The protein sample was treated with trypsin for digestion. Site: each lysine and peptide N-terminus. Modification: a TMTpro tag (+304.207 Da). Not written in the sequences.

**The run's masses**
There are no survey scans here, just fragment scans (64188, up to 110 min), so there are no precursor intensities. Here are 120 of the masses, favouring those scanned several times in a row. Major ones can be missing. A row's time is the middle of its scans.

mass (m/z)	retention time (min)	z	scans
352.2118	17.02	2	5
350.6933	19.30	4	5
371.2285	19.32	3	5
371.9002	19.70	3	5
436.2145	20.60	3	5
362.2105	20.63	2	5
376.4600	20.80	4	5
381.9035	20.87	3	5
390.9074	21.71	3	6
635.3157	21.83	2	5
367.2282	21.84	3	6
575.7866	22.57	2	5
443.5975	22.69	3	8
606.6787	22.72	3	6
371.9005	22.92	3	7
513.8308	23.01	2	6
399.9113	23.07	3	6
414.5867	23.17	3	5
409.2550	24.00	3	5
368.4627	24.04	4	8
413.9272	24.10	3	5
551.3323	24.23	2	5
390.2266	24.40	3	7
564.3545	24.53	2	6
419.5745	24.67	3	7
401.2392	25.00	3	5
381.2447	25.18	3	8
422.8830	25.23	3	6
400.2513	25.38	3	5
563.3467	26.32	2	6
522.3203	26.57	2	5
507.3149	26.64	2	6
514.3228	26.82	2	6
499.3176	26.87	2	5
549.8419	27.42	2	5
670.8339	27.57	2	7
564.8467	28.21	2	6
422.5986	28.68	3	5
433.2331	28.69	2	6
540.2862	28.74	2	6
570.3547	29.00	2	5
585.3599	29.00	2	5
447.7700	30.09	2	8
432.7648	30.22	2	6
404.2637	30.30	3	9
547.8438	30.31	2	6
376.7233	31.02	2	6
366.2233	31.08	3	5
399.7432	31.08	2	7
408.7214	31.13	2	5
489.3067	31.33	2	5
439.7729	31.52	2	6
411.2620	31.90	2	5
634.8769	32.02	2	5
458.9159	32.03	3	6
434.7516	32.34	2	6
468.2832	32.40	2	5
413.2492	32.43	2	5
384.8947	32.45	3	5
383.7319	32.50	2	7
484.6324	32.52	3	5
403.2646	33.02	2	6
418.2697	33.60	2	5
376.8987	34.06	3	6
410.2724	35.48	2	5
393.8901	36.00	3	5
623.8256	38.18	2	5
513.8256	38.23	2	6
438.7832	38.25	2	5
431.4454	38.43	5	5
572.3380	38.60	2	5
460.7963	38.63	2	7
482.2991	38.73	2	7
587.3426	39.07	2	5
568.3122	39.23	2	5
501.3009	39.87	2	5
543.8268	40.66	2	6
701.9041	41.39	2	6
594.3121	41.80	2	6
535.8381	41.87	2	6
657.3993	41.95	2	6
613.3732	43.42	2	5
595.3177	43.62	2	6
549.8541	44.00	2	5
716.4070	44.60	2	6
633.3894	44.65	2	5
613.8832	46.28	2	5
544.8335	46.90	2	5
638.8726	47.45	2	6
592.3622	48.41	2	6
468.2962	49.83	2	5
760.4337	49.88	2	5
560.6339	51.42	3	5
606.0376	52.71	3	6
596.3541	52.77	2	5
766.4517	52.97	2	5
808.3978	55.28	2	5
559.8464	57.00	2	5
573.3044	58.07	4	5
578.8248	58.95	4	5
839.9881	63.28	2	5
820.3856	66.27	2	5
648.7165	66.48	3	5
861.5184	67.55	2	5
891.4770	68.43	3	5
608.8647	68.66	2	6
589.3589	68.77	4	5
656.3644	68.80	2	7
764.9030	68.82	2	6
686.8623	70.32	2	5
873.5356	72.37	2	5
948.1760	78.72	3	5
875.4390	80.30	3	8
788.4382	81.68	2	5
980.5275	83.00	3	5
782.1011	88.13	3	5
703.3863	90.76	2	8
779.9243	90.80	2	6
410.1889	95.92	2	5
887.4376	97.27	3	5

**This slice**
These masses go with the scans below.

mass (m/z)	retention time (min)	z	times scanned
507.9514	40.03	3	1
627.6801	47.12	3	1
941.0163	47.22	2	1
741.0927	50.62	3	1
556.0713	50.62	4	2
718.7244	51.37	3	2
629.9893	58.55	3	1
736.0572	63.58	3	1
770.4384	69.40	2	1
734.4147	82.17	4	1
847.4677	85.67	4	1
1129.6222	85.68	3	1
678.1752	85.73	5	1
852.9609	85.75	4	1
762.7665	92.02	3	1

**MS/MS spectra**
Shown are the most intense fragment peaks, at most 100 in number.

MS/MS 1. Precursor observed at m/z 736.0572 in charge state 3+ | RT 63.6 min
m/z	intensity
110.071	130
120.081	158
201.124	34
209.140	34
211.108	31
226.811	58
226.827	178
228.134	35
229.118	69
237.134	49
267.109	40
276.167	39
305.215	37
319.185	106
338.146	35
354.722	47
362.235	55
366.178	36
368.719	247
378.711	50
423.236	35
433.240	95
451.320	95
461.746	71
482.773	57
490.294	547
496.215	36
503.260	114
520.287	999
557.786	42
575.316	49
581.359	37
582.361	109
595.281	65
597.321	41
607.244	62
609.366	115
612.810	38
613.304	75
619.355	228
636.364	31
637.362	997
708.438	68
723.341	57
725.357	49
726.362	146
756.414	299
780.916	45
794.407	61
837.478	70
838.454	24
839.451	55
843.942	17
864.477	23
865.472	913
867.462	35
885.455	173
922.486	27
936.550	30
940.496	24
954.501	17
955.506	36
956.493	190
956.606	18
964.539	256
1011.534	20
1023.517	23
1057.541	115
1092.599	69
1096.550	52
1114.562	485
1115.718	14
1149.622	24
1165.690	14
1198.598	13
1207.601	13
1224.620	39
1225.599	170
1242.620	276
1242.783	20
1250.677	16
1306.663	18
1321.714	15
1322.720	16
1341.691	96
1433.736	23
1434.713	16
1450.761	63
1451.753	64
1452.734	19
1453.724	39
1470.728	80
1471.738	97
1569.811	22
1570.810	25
Fragment annotation:
- y2 +TR, 276.167
- y3 +F, 423.236
- y4 +P, 520.287
- y5 +V, 619.355
- y6 +H, 756.414
- y6^2+, 378.711
- y7 +E, 885.455
- y8 +A, 956.493
- y9 +T, 1057.541
- y10 +G, 1114.562
- y10^2+, 557.786
- y11 +Q, 1242.620
- y12 +V, 1341.691
- y13 +E, 1470.728
- y14 +V, 1569.811
- b1 +G, 362.235
- b2 +Q, 490.294
- b3 +F, 637.362
- b5 +VE, 865.472
- b6 +V, 964.539
- b7 +Q, 1092.599
- b8 +G, 1149.622
- b9 +T, 1250.677
- b10 +A, 1321.714
- b12^2+ +EH, 794.407
- b13^2+ +V, 843.942
- y4-NH3, 503.260
- y10-H2O, 1096.550
- y11-H2O, 1224.620
- y11-NH3, 1225.599
- y11-H2O^2+, 612.810
- y11-NH3^2+, 613.304
- a3, 609.366
- a5, 837.478
- a6, 936.550
- internal VE-CO, 201.124
- internal HV-CO, 209.140
- internal VE-H2O, 211.108
- internal VQ, 228.134
- internal VE, 229.118
- internal HV, 237.134
- internal EH, 267.109
- internal AEH, 338.146
- internal EHV, 366.178
- immonium H, 110.071
- immonium F, 120.081
- cleaved tag, 305.215
- b10 13C, 1322.720
- y13 13C, 1471.738
- y14 13C, 1570.810
Peptide: GQFVEVQGTAEHVPFTR
Confidence: 99%

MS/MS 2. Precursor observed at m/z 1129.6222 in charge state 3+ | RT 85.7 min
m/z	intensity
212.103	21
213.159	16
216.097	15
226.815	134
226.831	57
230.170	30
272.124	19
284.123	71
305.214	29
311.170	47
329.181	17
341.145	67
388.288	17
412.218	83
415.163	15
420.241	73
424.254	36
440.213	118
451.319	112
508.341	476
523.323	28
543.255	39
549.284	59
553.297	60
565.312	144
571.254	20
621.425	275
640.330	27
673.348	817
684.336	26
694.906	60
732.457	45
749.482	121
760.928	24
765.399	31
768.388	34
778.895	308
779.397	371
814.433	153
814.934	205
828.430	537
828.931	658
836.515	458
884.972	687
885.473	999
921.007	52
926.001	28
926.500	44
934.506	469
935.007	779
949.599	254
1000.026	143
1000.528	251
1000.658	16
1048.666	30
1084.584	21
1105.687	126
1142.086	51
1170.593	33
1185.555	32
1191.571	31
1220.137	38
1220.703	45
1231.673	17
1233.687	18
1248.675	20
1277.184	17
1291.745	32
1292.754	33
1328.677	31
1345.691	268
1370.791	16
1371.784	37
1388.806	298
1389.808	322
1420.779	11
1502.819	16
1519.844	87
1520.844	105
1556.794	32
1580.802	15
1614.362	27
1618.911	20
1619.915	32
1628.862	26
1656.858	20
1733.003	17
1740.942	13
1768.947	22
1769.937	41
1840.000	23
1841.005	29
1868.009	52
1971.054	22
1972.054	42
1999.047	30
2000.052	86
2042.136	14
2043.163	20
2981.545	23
Fragment annotation:
- y1 +K, 451.319
- y2 +G, 508.341
- y3 +L, 621.425
- y4 +Q, 749.482
- y5 +S, 836.515
- y6 +I, 949.599
- y7 +V, 1048.666
- y8 +G, 1105.687
- y9 +D, 1220.703
- y10 +A, 1291.745
- y11 +P, 1388.806
- y11^2+, 694.906
- y12 +M, 1519.844
- y13 +V, 1618.911
- b1 +D, 420.241
- b2 +E, 549.284
- b7^2+, 565.312
- b9 +TD, 1345.691
- b9^2+, 673.348
- b11 +PN, 1556.794
- b11^2+, 778.895
- b12^2+ +V, 828.430
- b13 +L, 1768.947
- b13^2+, 884.972
- b14 +V, 1868.009
- b14^2+, 934.506
- b15 +M, 1999.047
- b15^2+, 1000.026
- y4-NH3, 732.457
- y11-H2O, 1370.791
- y11-NH3, 1371.784
- y12-NH3, 1502.819
- b14-NH3^2+, 926.001
- a13, 1740.942
- a14, 1840.000
- a15, 1971.054
- internal PN, 212.103
- internal VL, 213.159
- internal SQ, 216.097
- internal DGV, 272.124
- internal PAD, 284.123
- internal PNV, 311.170
- internal ISQ, 329.181
- internal PADG, 341.145
- internal MPAD, 415.163
- internal PNVL, 424.254
- internal PADGV, 440.213
- internal PNVLV, 523.323
- internal PADGVI, 553.297
- cleaved tag, 305.214
- b11^2+ 13C, 779.397
- b12^2+ 13C, 828.931
- b13^2+ 13C, 885.473
- b14-NH3^2+ 13C, 926.500
- b14^2+ 13C, 935.007
- b15^2+ 13C, 1000.528
- y10 13C, 1292.754
- y11 13C, 1389.808
- y12 13C, 1520.844
- y13 13C, 1619.915
- b13 13C, 1769.937
- a14 13C, 1841.005
- a15 13C, 1972.054
Peptide: DEVRPIDTDPNVLVMPADGVISQLGK
Confidence: 99%

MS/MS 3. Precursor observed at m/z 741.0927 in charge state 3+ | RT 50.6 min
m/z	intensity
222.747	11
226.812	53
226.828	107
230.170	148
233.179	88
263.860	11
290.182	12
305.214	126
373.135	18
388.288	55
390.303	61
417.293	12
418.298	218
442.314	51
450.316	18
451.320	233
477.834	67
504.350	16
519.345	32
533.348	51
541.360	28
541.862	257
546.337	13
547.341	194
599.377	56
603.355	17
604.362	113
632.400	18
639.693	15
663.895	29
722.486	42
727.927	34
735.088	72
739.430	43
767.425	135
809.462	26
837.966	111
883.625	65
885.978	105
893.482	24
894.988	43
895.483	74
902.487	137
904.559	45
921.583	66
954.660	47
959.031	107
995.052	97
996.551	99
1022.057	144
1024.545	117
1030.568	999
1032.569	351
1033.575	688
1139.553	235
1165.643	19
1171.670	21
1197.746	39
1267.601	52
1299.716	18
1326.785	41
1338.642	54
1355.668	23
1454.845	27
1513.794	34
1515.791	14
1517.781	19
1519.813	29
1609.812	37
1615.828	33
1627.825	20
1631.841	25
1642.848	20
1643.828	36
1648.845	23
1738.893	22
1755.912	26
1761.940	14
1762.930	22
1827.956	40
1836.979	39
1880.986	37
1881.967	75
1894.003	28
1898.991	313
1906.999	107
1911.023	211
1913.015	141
Fragment annotation:
- y1 +K, 451.320
- y2 +K, 883.625
- y2^2+, 442.314
- y3 +A, 954.660
- y3^2+, 477.834
- y4^2+ +Q, 541.862
- y5 +D, 1197.746
- y5^2+, 599.377
- y6 +E, 1326.785
- y6^2+, 663.895
- y7 +Q, 1454.845
- y7^2+, 727.927
- y8^2+ +Y, 809.462
- y9^2+ +G, 837.966
- y10^2+ +E, 902.487
- b1 +L, 418.298
- b2 +E, 547.341
- b3 +G, 604.362
- b4 +Y, 767.425
- b5 +Q, 895.483
- b7 +ED, 1139.553
- b8 +Q, 1267.601
- b9 +A, 1338.642
- b10^2+ +K, 885.978
- y4-NH3^2+, 533.348
- y10-H2O^2+, 893.482
- a1, 390.303
- a2, 519.345
- a4, 739.430
- parent-H2O^3+, 735.088
- internal QED, 373.135
- internal QAK, 632.400
- cleaved tag, 305.214
Peptide: LEGYQEDQAKK
Confidence: 99%

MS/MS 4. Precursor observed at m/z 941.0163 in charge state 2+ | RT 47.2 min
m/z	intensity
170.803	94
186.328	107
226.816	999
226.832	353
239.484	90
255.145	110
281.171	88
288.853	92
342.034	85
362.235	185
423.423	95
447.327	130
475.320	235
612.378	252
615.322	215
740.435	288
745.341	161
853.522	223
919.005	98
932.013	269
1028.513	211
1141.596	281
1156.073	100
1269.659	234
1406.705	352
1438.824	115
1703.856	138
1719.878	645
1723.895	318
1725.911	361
Fragment annotation:
- y5, 615.322
- y9, 1028.513
- y10 +L, 1141.596
- y11 +Q, 1269.659
- y12 +H, 1406.705
- b1 +G, 362.235
- b2 +I, 475.320
- b3 +H, 612.378
- b4 +Q, 740.435
- b5 +L, 853.522
- y2-NH3, 255.145
- a2, 447.327
- parent-H2O^2+, 932.013
Peptide: GIHQLANVENQTPR
Confidence: 90%

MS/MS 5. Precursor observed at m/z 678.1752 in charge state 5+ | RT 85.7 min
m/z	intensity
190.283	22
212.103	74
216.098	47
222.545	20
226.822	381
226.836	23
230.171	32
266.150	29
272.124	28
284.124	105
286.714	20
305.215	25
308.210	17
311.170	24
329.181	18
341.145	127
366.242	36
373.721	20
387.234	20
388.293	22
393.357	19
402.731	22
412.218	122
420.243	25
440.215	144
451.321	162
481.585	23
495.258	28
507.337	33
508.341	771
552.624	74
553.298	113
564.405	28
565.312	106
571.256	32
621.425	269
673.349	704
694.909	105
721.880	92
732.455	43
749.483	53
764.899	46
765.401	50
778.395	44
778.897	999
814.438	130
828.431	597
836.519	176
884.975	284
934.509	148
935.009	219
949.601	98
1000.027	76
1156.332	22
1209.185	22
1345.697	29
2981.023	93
The same neutral mass as scan 2, in a different charge state and at about the same time. Shared peaks include that scan's b15^2+, y1, y2, y3, y4, y5, y6 and y11^2+.
Fragment annotation:
- y1 +K, 451.321
- y2 +G, 508.341
- y3 +L, 621.425
- y4 +Q, 749.483
- y5 +S, 836.519
- y6 +I, 949.601
- y11^2+, 694.909
- b1 +D, 420.243
- b4^2+ +EVR, 402.731
- b7^2+ +PID, 565.312
- b9 +TD, 1345.697
- b9^2+, 673.349
- b10^2+ +P, 721.880
- b11^2+ +N, 778.897
- b12^2+ +V, 828.431
- b13^2+ +L, 884.975
- b14^2+ +V, 934.509
- b15^2+ +M, 1000.027
- y4-NH3, 732.455
- internal PN, 212.103
- internal SQ, 216.098
- internal DGV, 272.124
- internal PAD, 284.124
- internal PNV, 311.170
- internal ISQ, 329.181
- internal PADG, 341.145
- internal PADGV, 440.215
- internal PADGVI, 553.298
- cleaved tag, 305.215
- b14^2+ 13C, 935.009
Peptide: DEVRPIDTDPNVLVMPADGVISQLGK
Confidence: 99%

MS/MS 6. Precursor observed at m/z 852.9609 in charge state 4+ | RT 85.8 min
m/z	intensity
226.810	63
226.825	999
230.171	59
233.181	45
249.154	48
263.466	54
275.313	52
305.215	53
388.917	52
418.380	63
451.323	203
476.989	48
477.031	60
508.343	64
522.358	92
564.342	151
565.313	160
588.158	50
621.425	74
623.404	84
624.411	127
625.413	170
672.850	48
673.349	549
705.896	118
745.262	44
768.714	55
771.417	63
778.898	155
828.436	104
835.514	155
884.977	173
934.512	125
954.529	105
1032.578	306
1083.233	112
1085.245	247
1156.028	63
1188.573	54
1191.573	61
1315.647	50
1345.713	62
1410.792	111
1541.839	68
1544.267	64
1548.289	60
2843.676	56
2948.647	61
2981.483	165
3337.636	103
Fragment annotation:
- y1 +K, 451.323
- y2 +G, 508.343
- y3 +L, 621.425
- y11, 1410.792
- y11^2+, 705.896
- y12 +M, 1541.839
- y12^2+, 771.417
- y17^2+, 1032.578
- b7^2+, 565.313
- b9 +TD, 1345.713
- b9^2+, 673.349
- b11^2+ +PN, 778.898
- b12^2+ +V, 828.436
- b13^2+ +L, 884.977
- b14^2+ +V, 934.512
- cleaved tag, 305.215
Peptide: DEVRPIDTDPNVLVMPADGVISQLGK, carrying a sodium ion in place of a proton (+21.982 Da) at an undetermined site
Confidence: 40%

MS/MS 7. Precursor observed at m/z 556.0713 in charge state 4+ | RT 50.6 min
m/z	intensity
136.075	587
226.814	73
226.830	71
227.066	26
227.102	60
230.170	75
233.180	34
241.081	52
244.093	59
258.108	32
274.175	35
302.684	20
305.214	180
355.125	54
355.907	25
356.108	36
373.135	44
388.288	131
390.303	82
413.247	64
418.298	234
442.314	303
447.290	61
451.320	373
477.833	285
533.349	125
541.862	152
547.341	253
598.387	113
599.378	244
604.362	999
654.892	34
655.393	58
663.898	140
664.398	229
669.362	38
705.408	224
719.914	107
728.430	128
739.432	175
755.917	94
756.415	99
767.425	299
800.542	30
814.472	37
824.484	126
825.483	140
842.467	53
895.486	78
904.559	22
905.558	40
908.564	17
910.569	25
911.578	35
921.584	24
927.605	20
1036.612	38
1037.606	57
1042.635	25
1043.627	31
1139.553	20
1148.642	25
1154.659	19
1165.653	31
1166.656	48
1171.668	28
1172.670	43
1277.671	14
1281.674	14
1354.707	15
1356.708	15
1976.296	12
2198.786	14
The same neutral mass as scan 3, in a different charge state and at about the same time. Recurring here: that scan's b5, b7, y1, y2^2+, y3^2+, y4^2+, y5^2+ and y6^2+.
Fragment annotation:
- y1 +K, 451.320
- y2^2+ +K, 442.314
- y3^2+ +A, 477.833
- y4^2+ +Q, 541.862
- y5^2+ +D, 599.378
- y6^2+ +E, 663.898
- b1 +L, 418.298
- b2 +E, 547.341
- b3 +G, 604.362
- b4 +Y, 767.425
- b5 +Q, 895.486
- b7 +ED, 1139.553
- y4-NH3^2+, 533.349
- y6-H2O^2+, 654.892
- a1, 390.303
- a4, 739.432
- internal DQ, 244.093
- internal QE, 258.108
- internal QED-H2O, 355.125
- internal QED, 373.135
- immonium Y, 136.075
- cleaved tag, 305.214
Peptide: LEGYQEDQAKK
Confidence: 99%

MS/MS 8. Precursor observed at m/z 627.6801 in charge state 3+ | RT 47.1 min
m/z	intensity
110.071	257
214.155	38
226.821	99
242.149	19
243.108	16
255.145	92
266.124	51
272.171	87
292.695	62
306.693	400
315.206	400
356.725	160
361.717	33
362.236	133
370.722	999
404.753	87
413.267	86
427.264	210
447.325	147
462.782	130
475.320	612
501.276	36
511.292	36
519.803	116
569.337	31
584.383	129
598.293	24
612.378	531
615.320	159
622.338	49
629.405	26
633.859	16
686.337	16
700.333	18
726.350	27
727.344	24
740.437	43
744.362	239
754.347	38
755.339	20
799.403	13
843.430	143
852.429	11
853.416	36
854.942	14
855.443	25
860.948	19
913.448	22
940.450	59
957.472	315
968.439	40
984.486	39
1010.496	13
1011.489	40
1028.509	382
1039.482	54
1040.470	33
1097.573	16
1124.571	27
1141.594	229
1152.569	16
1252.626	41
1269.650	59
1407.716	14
Same neutral mass as scan 4, at another charge and at about the same time. The peaks in common include that scan's b1, b2, b3, b4, y5, y9, y10 and y11.
Fragment annotation:
- y2 +PR, 272.171
- y4 +QT, 501.276
- y5 +N, 615.320
- y6 +E, 744.362
- y7 +V, 843.430
- y8 +N, 957.472
- y9 +A, 1028.509
- y10 +L, 1141.594
- y11 +Q, 1269.650
- b1 +G, 362.236
- b2 +I, 475.320
- b3 +H, 612.378
- b3^2+, 306.693
- b4 +Q, 740.437
- b4^2+, 370.722
- b5^2+ +L, 427.264
- b6^2+ +A, 462.782
- b7^2+ +N, 519.803
- b8^2+ +V, 569.337
- b9^2+ +E, 633.859
- y2-NH3, 255.145
- y5-NH3, 598.293
- y6-H2O, 726.350
- y8-NH3, 940.450
- y9-H2O, 1010.496
- y9-NH3, 1011.489
- y10-NH3, 1124.571
- y11-NH3, 1252.626
- b4-H2O^2+, 361.717
- b7-NH3^2+, 511.292
- a2, 447.325
- a3, 584.383
- internal QL-CO, 214.155
- internal QL, 242.149
- internal NQ, 243.108
- internal HQ, 266.124
- immonium H, 110.071
Peptide: GIHQLANVENQTPR
Confidence: 99%

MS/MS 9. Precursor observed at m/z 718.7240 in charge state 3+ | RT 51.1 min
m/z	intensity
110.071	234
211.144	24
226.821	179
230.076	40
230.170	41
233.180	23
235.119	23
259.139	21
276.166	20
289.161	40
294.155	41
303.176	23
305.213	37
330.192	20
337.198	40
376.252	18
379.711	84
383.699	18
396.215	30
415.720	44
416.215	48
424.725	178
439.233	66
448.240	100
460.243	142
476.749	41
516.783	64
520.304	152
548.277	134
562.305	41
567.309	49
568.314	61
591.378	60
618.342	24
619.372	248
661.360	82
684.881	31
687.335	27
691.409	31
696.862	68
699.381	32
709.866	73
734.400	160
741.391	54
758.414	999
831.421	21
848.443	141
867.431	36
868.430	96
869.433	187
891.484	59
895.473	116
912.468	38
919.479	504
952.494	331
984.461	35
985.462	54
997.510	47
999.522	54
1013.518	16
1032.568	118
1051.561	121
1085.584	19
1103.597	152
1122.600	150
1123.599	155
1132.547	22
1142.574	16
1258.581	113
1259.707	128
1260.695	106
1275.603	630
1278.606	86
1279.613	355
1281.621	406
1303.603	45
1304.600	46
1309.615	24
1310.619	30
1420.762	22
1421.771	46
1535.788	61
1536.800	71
Fragment annotation:
- y2 +TR, 276.166
- y6, 548.277
- y7 +L, 661.360
- y8 +P, 758.414
- y8^2+, 379.711
- y9 +H, 895.473
- y9^2+, 448.240
- y10 +G, 952.494
- y10^2+, 476.749
- y11 +V, 1051.561
- y12 +A, 1122.600
- y13^2+ +I, 618.342
- y16 +GGA, 1420.762
- y17 +N(+0.98), 1535.788
- b2 +TN, 520.304
- b3 +V, 619.372
- b4 +N(+0.98), 734.400
- b6 +GG, 848.443
- b7 +A, 919.479
- b8 +I, 1032.568
- b9 +A, 1103.597
- y2-NH3, 259.139
- y8-NH3, 741.391
- y9-H2O^2+, 439.233
- b6-NH3, 831.421
- b9-H2O, 1085.584
- a3, 591.378
- a7, 891.484
- internal PL, 211.144
- internal N(+0.98)GG, 230.076
- internal HP, 235.119
- internal VGH, 294.155
- immonium H, 110.071
- cleaved tag, 305.213
- y12 13C, 1123.599
- y17 13C, 1536.800
Peptide: TNVN(+0.98)GGAIAVGHPLGASGTR
Confidence: 99%

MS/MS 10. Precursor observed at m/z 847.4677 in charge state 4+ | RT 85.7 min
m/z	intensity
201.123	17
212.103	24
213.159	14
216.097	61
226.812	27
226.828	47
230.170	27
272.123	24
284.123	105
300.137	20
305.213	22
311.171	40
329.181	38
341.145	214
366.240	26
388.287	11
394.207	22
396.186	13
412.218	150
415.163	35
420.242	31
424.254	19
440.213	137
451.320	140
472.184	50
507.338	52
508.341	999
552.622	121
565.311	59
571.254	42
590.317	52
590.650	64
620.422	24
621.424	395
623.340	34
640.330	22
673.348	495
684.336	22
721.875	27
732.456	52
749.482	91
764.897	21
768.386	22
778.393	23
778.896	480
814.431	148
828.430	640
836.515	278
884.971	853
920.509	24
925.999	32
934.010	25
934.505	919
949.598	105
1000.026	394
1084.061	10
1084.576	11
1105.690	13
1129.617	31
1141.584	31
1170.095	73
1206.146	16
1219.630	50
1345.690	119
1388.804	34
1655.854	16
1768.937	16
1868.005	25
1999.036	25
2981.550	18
Same neutral mass as scan 5, at another charge and at about the same time. Recurring here: scan 5's b14^2+, b15^2+, y1, y2, y3, y4, y5 and y6.
Fragment annotation:
- y1 +K, 451.320
- y2 +G, 508.341
- y3 +L, 621.424
- y4 +Q, 749.482
- y5 +S, 836.515
- y6 +I, 949.598
- y8 +GV, 1105.690
- y11 +PAD, 1388.804
- b1 +D, 420.242
- b7, 1129.617
- b7^2+, 565.311
- b9 +TD, 1345.690
- b9^2+, 673.348
- b10^2+ +P, 721.875
- b11^2+ +N, 778.896
- b12 +V, 1655.854
- b12^2+, 828.430
- b13 +L, 1768.937
- b13^2+, 884.971
- b14 +V, 1868.005
- b14^2+, 934.505
- b15 +M, 1999.036
- b15^2+, 1000.026
- b17^2+ +PA, 1084.061
- b18^2+ +D, 1141.584
- b19^2+ +G, 1170.095
- b20^2+ +V, 1219.630
- y4-NH3, 732.456
- b14-NH3^2+, 925.999
- internal IS, 201.123
- internal PN, 212.103
- internal VL, 213.159
- internal SQ, 216.097
- internal DGV, 272.123
- internal PAD, 284.123
- internal MPA, 300.137
- internal PNV, 311.171
- internal ISQ, 329.181
- internal PADG, 341.145
- internal MPAD, 415.163
- internal PNVL, 424.254
- internal PADGV, 440.213
- cleaved tag, 305.213
Peptide: DEVRPIDTDPNVLVMPADGVISQLGK
Confidence: 99%

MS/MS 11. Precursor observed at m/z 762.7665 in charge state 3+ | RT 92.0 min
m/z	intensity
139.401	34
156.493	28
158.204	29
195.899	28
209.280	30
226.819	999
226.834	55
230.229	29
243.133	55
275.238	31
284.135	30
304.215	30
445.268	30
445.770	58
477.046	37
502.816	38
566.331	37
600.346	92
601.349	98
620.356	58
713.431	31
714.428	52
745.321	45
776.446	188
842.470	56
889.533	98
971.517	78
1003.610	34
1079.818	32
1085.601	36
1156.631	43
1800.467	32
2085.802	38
Fragment annotation:
- y6, 600.346
- y7 +I, 713.431
- y8 +E, 842.470
- y9 +E, 971.517
- b3 +TVN(+0.98), 620.356
- b5 +GV, 776.446
- b6 +I, 889.533
Peptide: TVN(+0.98)GVILEALEEIPVAGTR
Confidence: 85%

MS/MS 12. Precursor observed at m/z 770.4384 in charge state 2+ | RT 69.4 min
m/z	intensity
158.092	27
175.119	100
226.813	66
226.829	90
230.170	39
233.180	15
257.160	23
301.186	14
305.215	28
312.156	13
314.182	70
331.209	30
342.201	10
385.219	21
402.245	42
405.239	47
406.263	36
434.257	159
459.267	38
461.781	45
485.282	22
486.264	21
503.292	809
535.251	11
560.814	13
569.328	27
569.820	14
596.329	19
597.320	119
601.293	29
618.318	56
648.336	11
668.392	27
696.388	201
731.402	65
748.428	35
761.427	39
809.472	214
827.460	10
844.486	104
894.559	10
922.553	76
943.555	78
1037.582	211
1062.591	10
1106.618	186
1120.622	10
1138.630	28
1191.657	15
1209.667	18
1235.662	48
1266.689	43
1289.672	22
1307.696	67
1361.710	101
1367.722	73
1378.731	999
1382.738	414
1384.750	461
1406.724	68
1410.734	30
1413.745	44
Fragment annotation:
- y1 +R, 175.119
- y3 +GV, 331.209
- y4 +A, 402.245
- y5 +T, 503.292
- y6 +D, 618.318
- y7 +I, 731.402
- y8 +L, 844.486
- y9 +V, 943.555
- y10 +Y, 1106.618
- b1 +E, 434.257
- b2 +Y, 597.320
- b3 +V, 696.388
- b4 +L, 809.472
- b5 +I, 922.553
- b6 +D, 1037.582
- b7 +T, 1138.630
- b8 +A, 1209.667
- b9 +G, 1266.689
- y1-NH3, 158.092
- y2-NH3, 257.160
- y3-NH3, 314.182
- y4-NH3, 385.219
- y5-H2O, 485.282
- y5-NH3, 486.264
- y6-NH3, 601.293
- y8-NH3, 827.460
- b7-H2O, 1120.622
- b8-H2O, 1191.657
- a1, 406.263
- a2, 569.328
- a3, 668.392
- a5, 894.559
- parent-H2O^2+, 761.427
- internal LID, 342.201
- cleaved tag, 305.215
Peptide: EYVLIDTAGVR
Confidence: 99%

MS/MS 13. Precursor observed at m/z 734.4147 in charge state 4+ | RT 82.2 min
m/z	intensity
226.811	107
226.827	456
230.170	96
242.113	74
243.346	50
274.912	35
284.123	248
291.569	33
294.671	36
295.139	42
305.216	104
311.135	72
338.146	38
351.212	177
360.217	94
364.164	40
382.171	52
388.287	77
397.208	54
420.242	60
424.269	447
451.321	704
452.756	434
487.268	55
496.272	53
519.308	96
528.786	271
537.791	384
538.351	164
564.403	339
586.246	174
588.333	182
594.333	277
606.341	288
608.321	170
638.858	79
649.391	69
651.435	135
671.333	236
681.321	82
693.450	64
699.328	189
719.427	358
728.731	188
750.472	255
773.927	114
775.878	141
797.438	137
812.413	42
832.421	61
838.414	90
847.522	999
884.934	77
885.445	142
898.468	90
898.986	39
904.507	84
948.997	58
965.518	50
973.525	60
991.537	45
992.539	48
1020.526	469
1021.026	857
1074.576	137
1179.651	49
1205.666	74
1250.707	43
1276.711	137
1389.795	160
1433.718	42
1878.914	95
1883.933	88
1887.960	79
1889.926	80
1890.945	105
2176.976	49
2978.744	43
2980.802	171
Fragment annotation:
- y1 +K, 451.321
- y2 +I, 564.403
- y3 +E, 693.450
- y4 +G, 750.472
- y5 +P, 847.522
- y5^2+, 424.269
- b1 +D, 420.242
- b2 +V, 519.308
- b3 +S, 606.341
- b4 +L, 719.427
- b6 +QG, 904.507
- b7 +S, 991.537
- b9 +TL, 1205.666
- b10 +A, 1276.711
- b11 +L, 1389.795
- b3-H2O, 588.333
- b7-H2O, 973.525
- b8-H2O, 1074.576
- internal PGS, 242.113
- internal PGE, 284.123
- internal EGLP, 397.208
- cleaved tag, 305.216
- b7 13C, 992.539
Peptide: DVSLQGSTLALPGSSAEGLPGEIK
Confidence: 99%

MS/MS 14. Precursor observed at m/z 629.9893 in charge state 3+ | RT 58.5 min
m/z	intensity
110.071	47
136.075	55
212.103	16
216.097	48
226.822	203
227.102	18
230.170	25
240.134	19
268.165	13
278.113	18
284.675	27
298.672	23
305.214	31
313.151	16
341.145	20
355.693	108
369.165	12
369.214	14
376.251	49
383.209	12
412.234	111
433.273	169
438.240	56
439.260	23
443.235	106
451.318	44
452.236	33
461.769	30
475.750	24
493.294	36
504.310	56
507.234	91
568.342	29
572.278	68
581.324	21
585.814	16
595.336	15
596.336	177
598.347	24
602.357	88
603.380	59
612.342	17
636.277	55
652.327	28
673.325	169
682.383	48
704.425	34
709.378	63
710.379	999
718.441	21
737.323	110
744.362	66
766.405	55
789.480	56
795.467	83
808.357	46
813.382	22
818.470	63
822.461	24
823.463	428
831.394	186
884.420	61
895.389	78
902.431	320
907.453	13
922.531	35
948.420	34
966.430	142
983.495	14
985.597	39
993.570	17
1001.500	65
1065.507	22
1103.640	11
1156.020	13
Fragment annotation:
- y4, 507.234
- y5 +E, 636.277
- y6 +T, 737.323
- y6^2+, 369.165
- y7 +A, 808.357
- y8 +S, 895.389
- y9 +A, 966.430
- y10 +V, 1065.507
- b1 +A, 376.251
- b2 +G, 433.273
- b3 +Y, 596.336
- b4 +N, 710.379
- b5 +L, 823.463
- b6 +V, 922.531
- b7 +A, 993.570
- y4-CH4SO, 443.235
- y5-CH4SO, 572.278
- y6-CH4SO, 673.325
- y7-CH4SO, 744.362
- y8-CH4SO, 831.394
- y9-CH4SO, 902.431
- y9-H2O, 948.420
- y10-CH4SO, 1001.500
- a3, 568.342
- a4, 682.383
- a5, 795.467
- internal YN, 278.113
- immonium Y, 136.075
- cleaved tag, 305.214
Peptide: AGYNLVASATEGQM(+15.99)R
Confidence: 99%

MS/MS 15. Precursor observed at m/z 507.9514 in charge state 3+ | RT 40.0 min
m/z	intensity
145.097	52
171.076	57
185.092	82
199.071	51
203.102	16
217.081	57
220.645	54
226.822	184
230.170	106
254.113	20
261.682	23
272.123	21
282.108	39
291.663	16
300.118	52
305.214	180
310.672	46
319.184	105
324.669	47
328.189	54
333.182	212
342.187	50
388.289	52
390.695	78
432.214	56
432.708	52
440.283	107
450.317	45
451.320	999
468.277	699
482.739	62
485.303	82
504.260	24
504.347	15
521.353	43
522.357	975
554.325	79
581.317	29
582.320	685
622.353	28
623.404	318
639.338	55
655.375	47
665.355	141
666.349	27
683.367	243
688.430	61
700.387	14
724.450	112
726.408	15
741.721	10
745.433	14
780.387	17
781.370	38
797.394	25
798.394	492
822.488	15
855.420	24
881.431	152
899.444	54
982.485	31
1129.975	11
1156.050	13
Fragment annotation:
- y1 +K, 451.320
- y2 +A, 522.357
- y2^2+, 261.682
- y3 +T, 623.404
- y4 +T, 724.450
- b1 +Y, 468.277
- b2 +N, 582.320
- b3 +T, 683.367
- b4 +D, 798.394
- b5 +T, 899.444
- y2-H2O, 504.347
- b3-H2O, 665.355
- b4-H2O, 780.387
- b4-NH3, 781.370
- b5-H2O, 881.431
- b6-H2O, 982.485
- a1, 440.283
- a2, 554.325
- a3, 655.375
- internal TT-H2O, 185.092
- internal TD-H2O, 199.071
- internal TT, 203.102
- internal TD, 217.081
- cleaved tag, 305.214
Peptide: YNTDTTAK
Confidence: 99%

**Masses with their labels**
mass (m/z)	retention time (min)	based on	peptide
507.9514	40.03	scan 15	YNTDTTAK
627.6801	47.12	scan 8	GIHQLANVENQTPR
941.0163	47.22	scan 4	GIHQLANVENQTPR
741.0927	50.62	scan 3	LEGYQEDQAKK
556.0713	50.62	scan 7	LEGYQEDQAKK
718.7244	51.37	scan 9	TNVN(+0.98)GGAIAVGHPLGASGTR
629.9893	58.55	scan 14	AGYNLVASATEGQM(+15.99)R
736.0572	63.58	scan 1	GQFVEVQGTAEHVPFTR
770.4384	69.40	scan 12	EYVLIDTAGVR
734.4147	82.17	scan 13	DVSLQGSTLALPGSSAEGLPGEIK
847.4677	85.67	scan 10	DEVRPIDTDPNVLVMPADGVISQLGK
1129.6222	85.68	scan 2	DEVRPIDTDPNVLVMPADGVISQLGK
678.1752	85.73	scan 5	DEVRPIDTDPNVLVMPADGVISQLGK
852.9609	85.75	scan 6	DEVRPIDTDPNVLVMPADGVISQLGK and a sodium ion in place of a proton (+21.982 Da), position not fixed by the fragments (only a guess)
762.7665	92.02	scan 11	TVN(+0.98)GVILEALEEIPVAGTR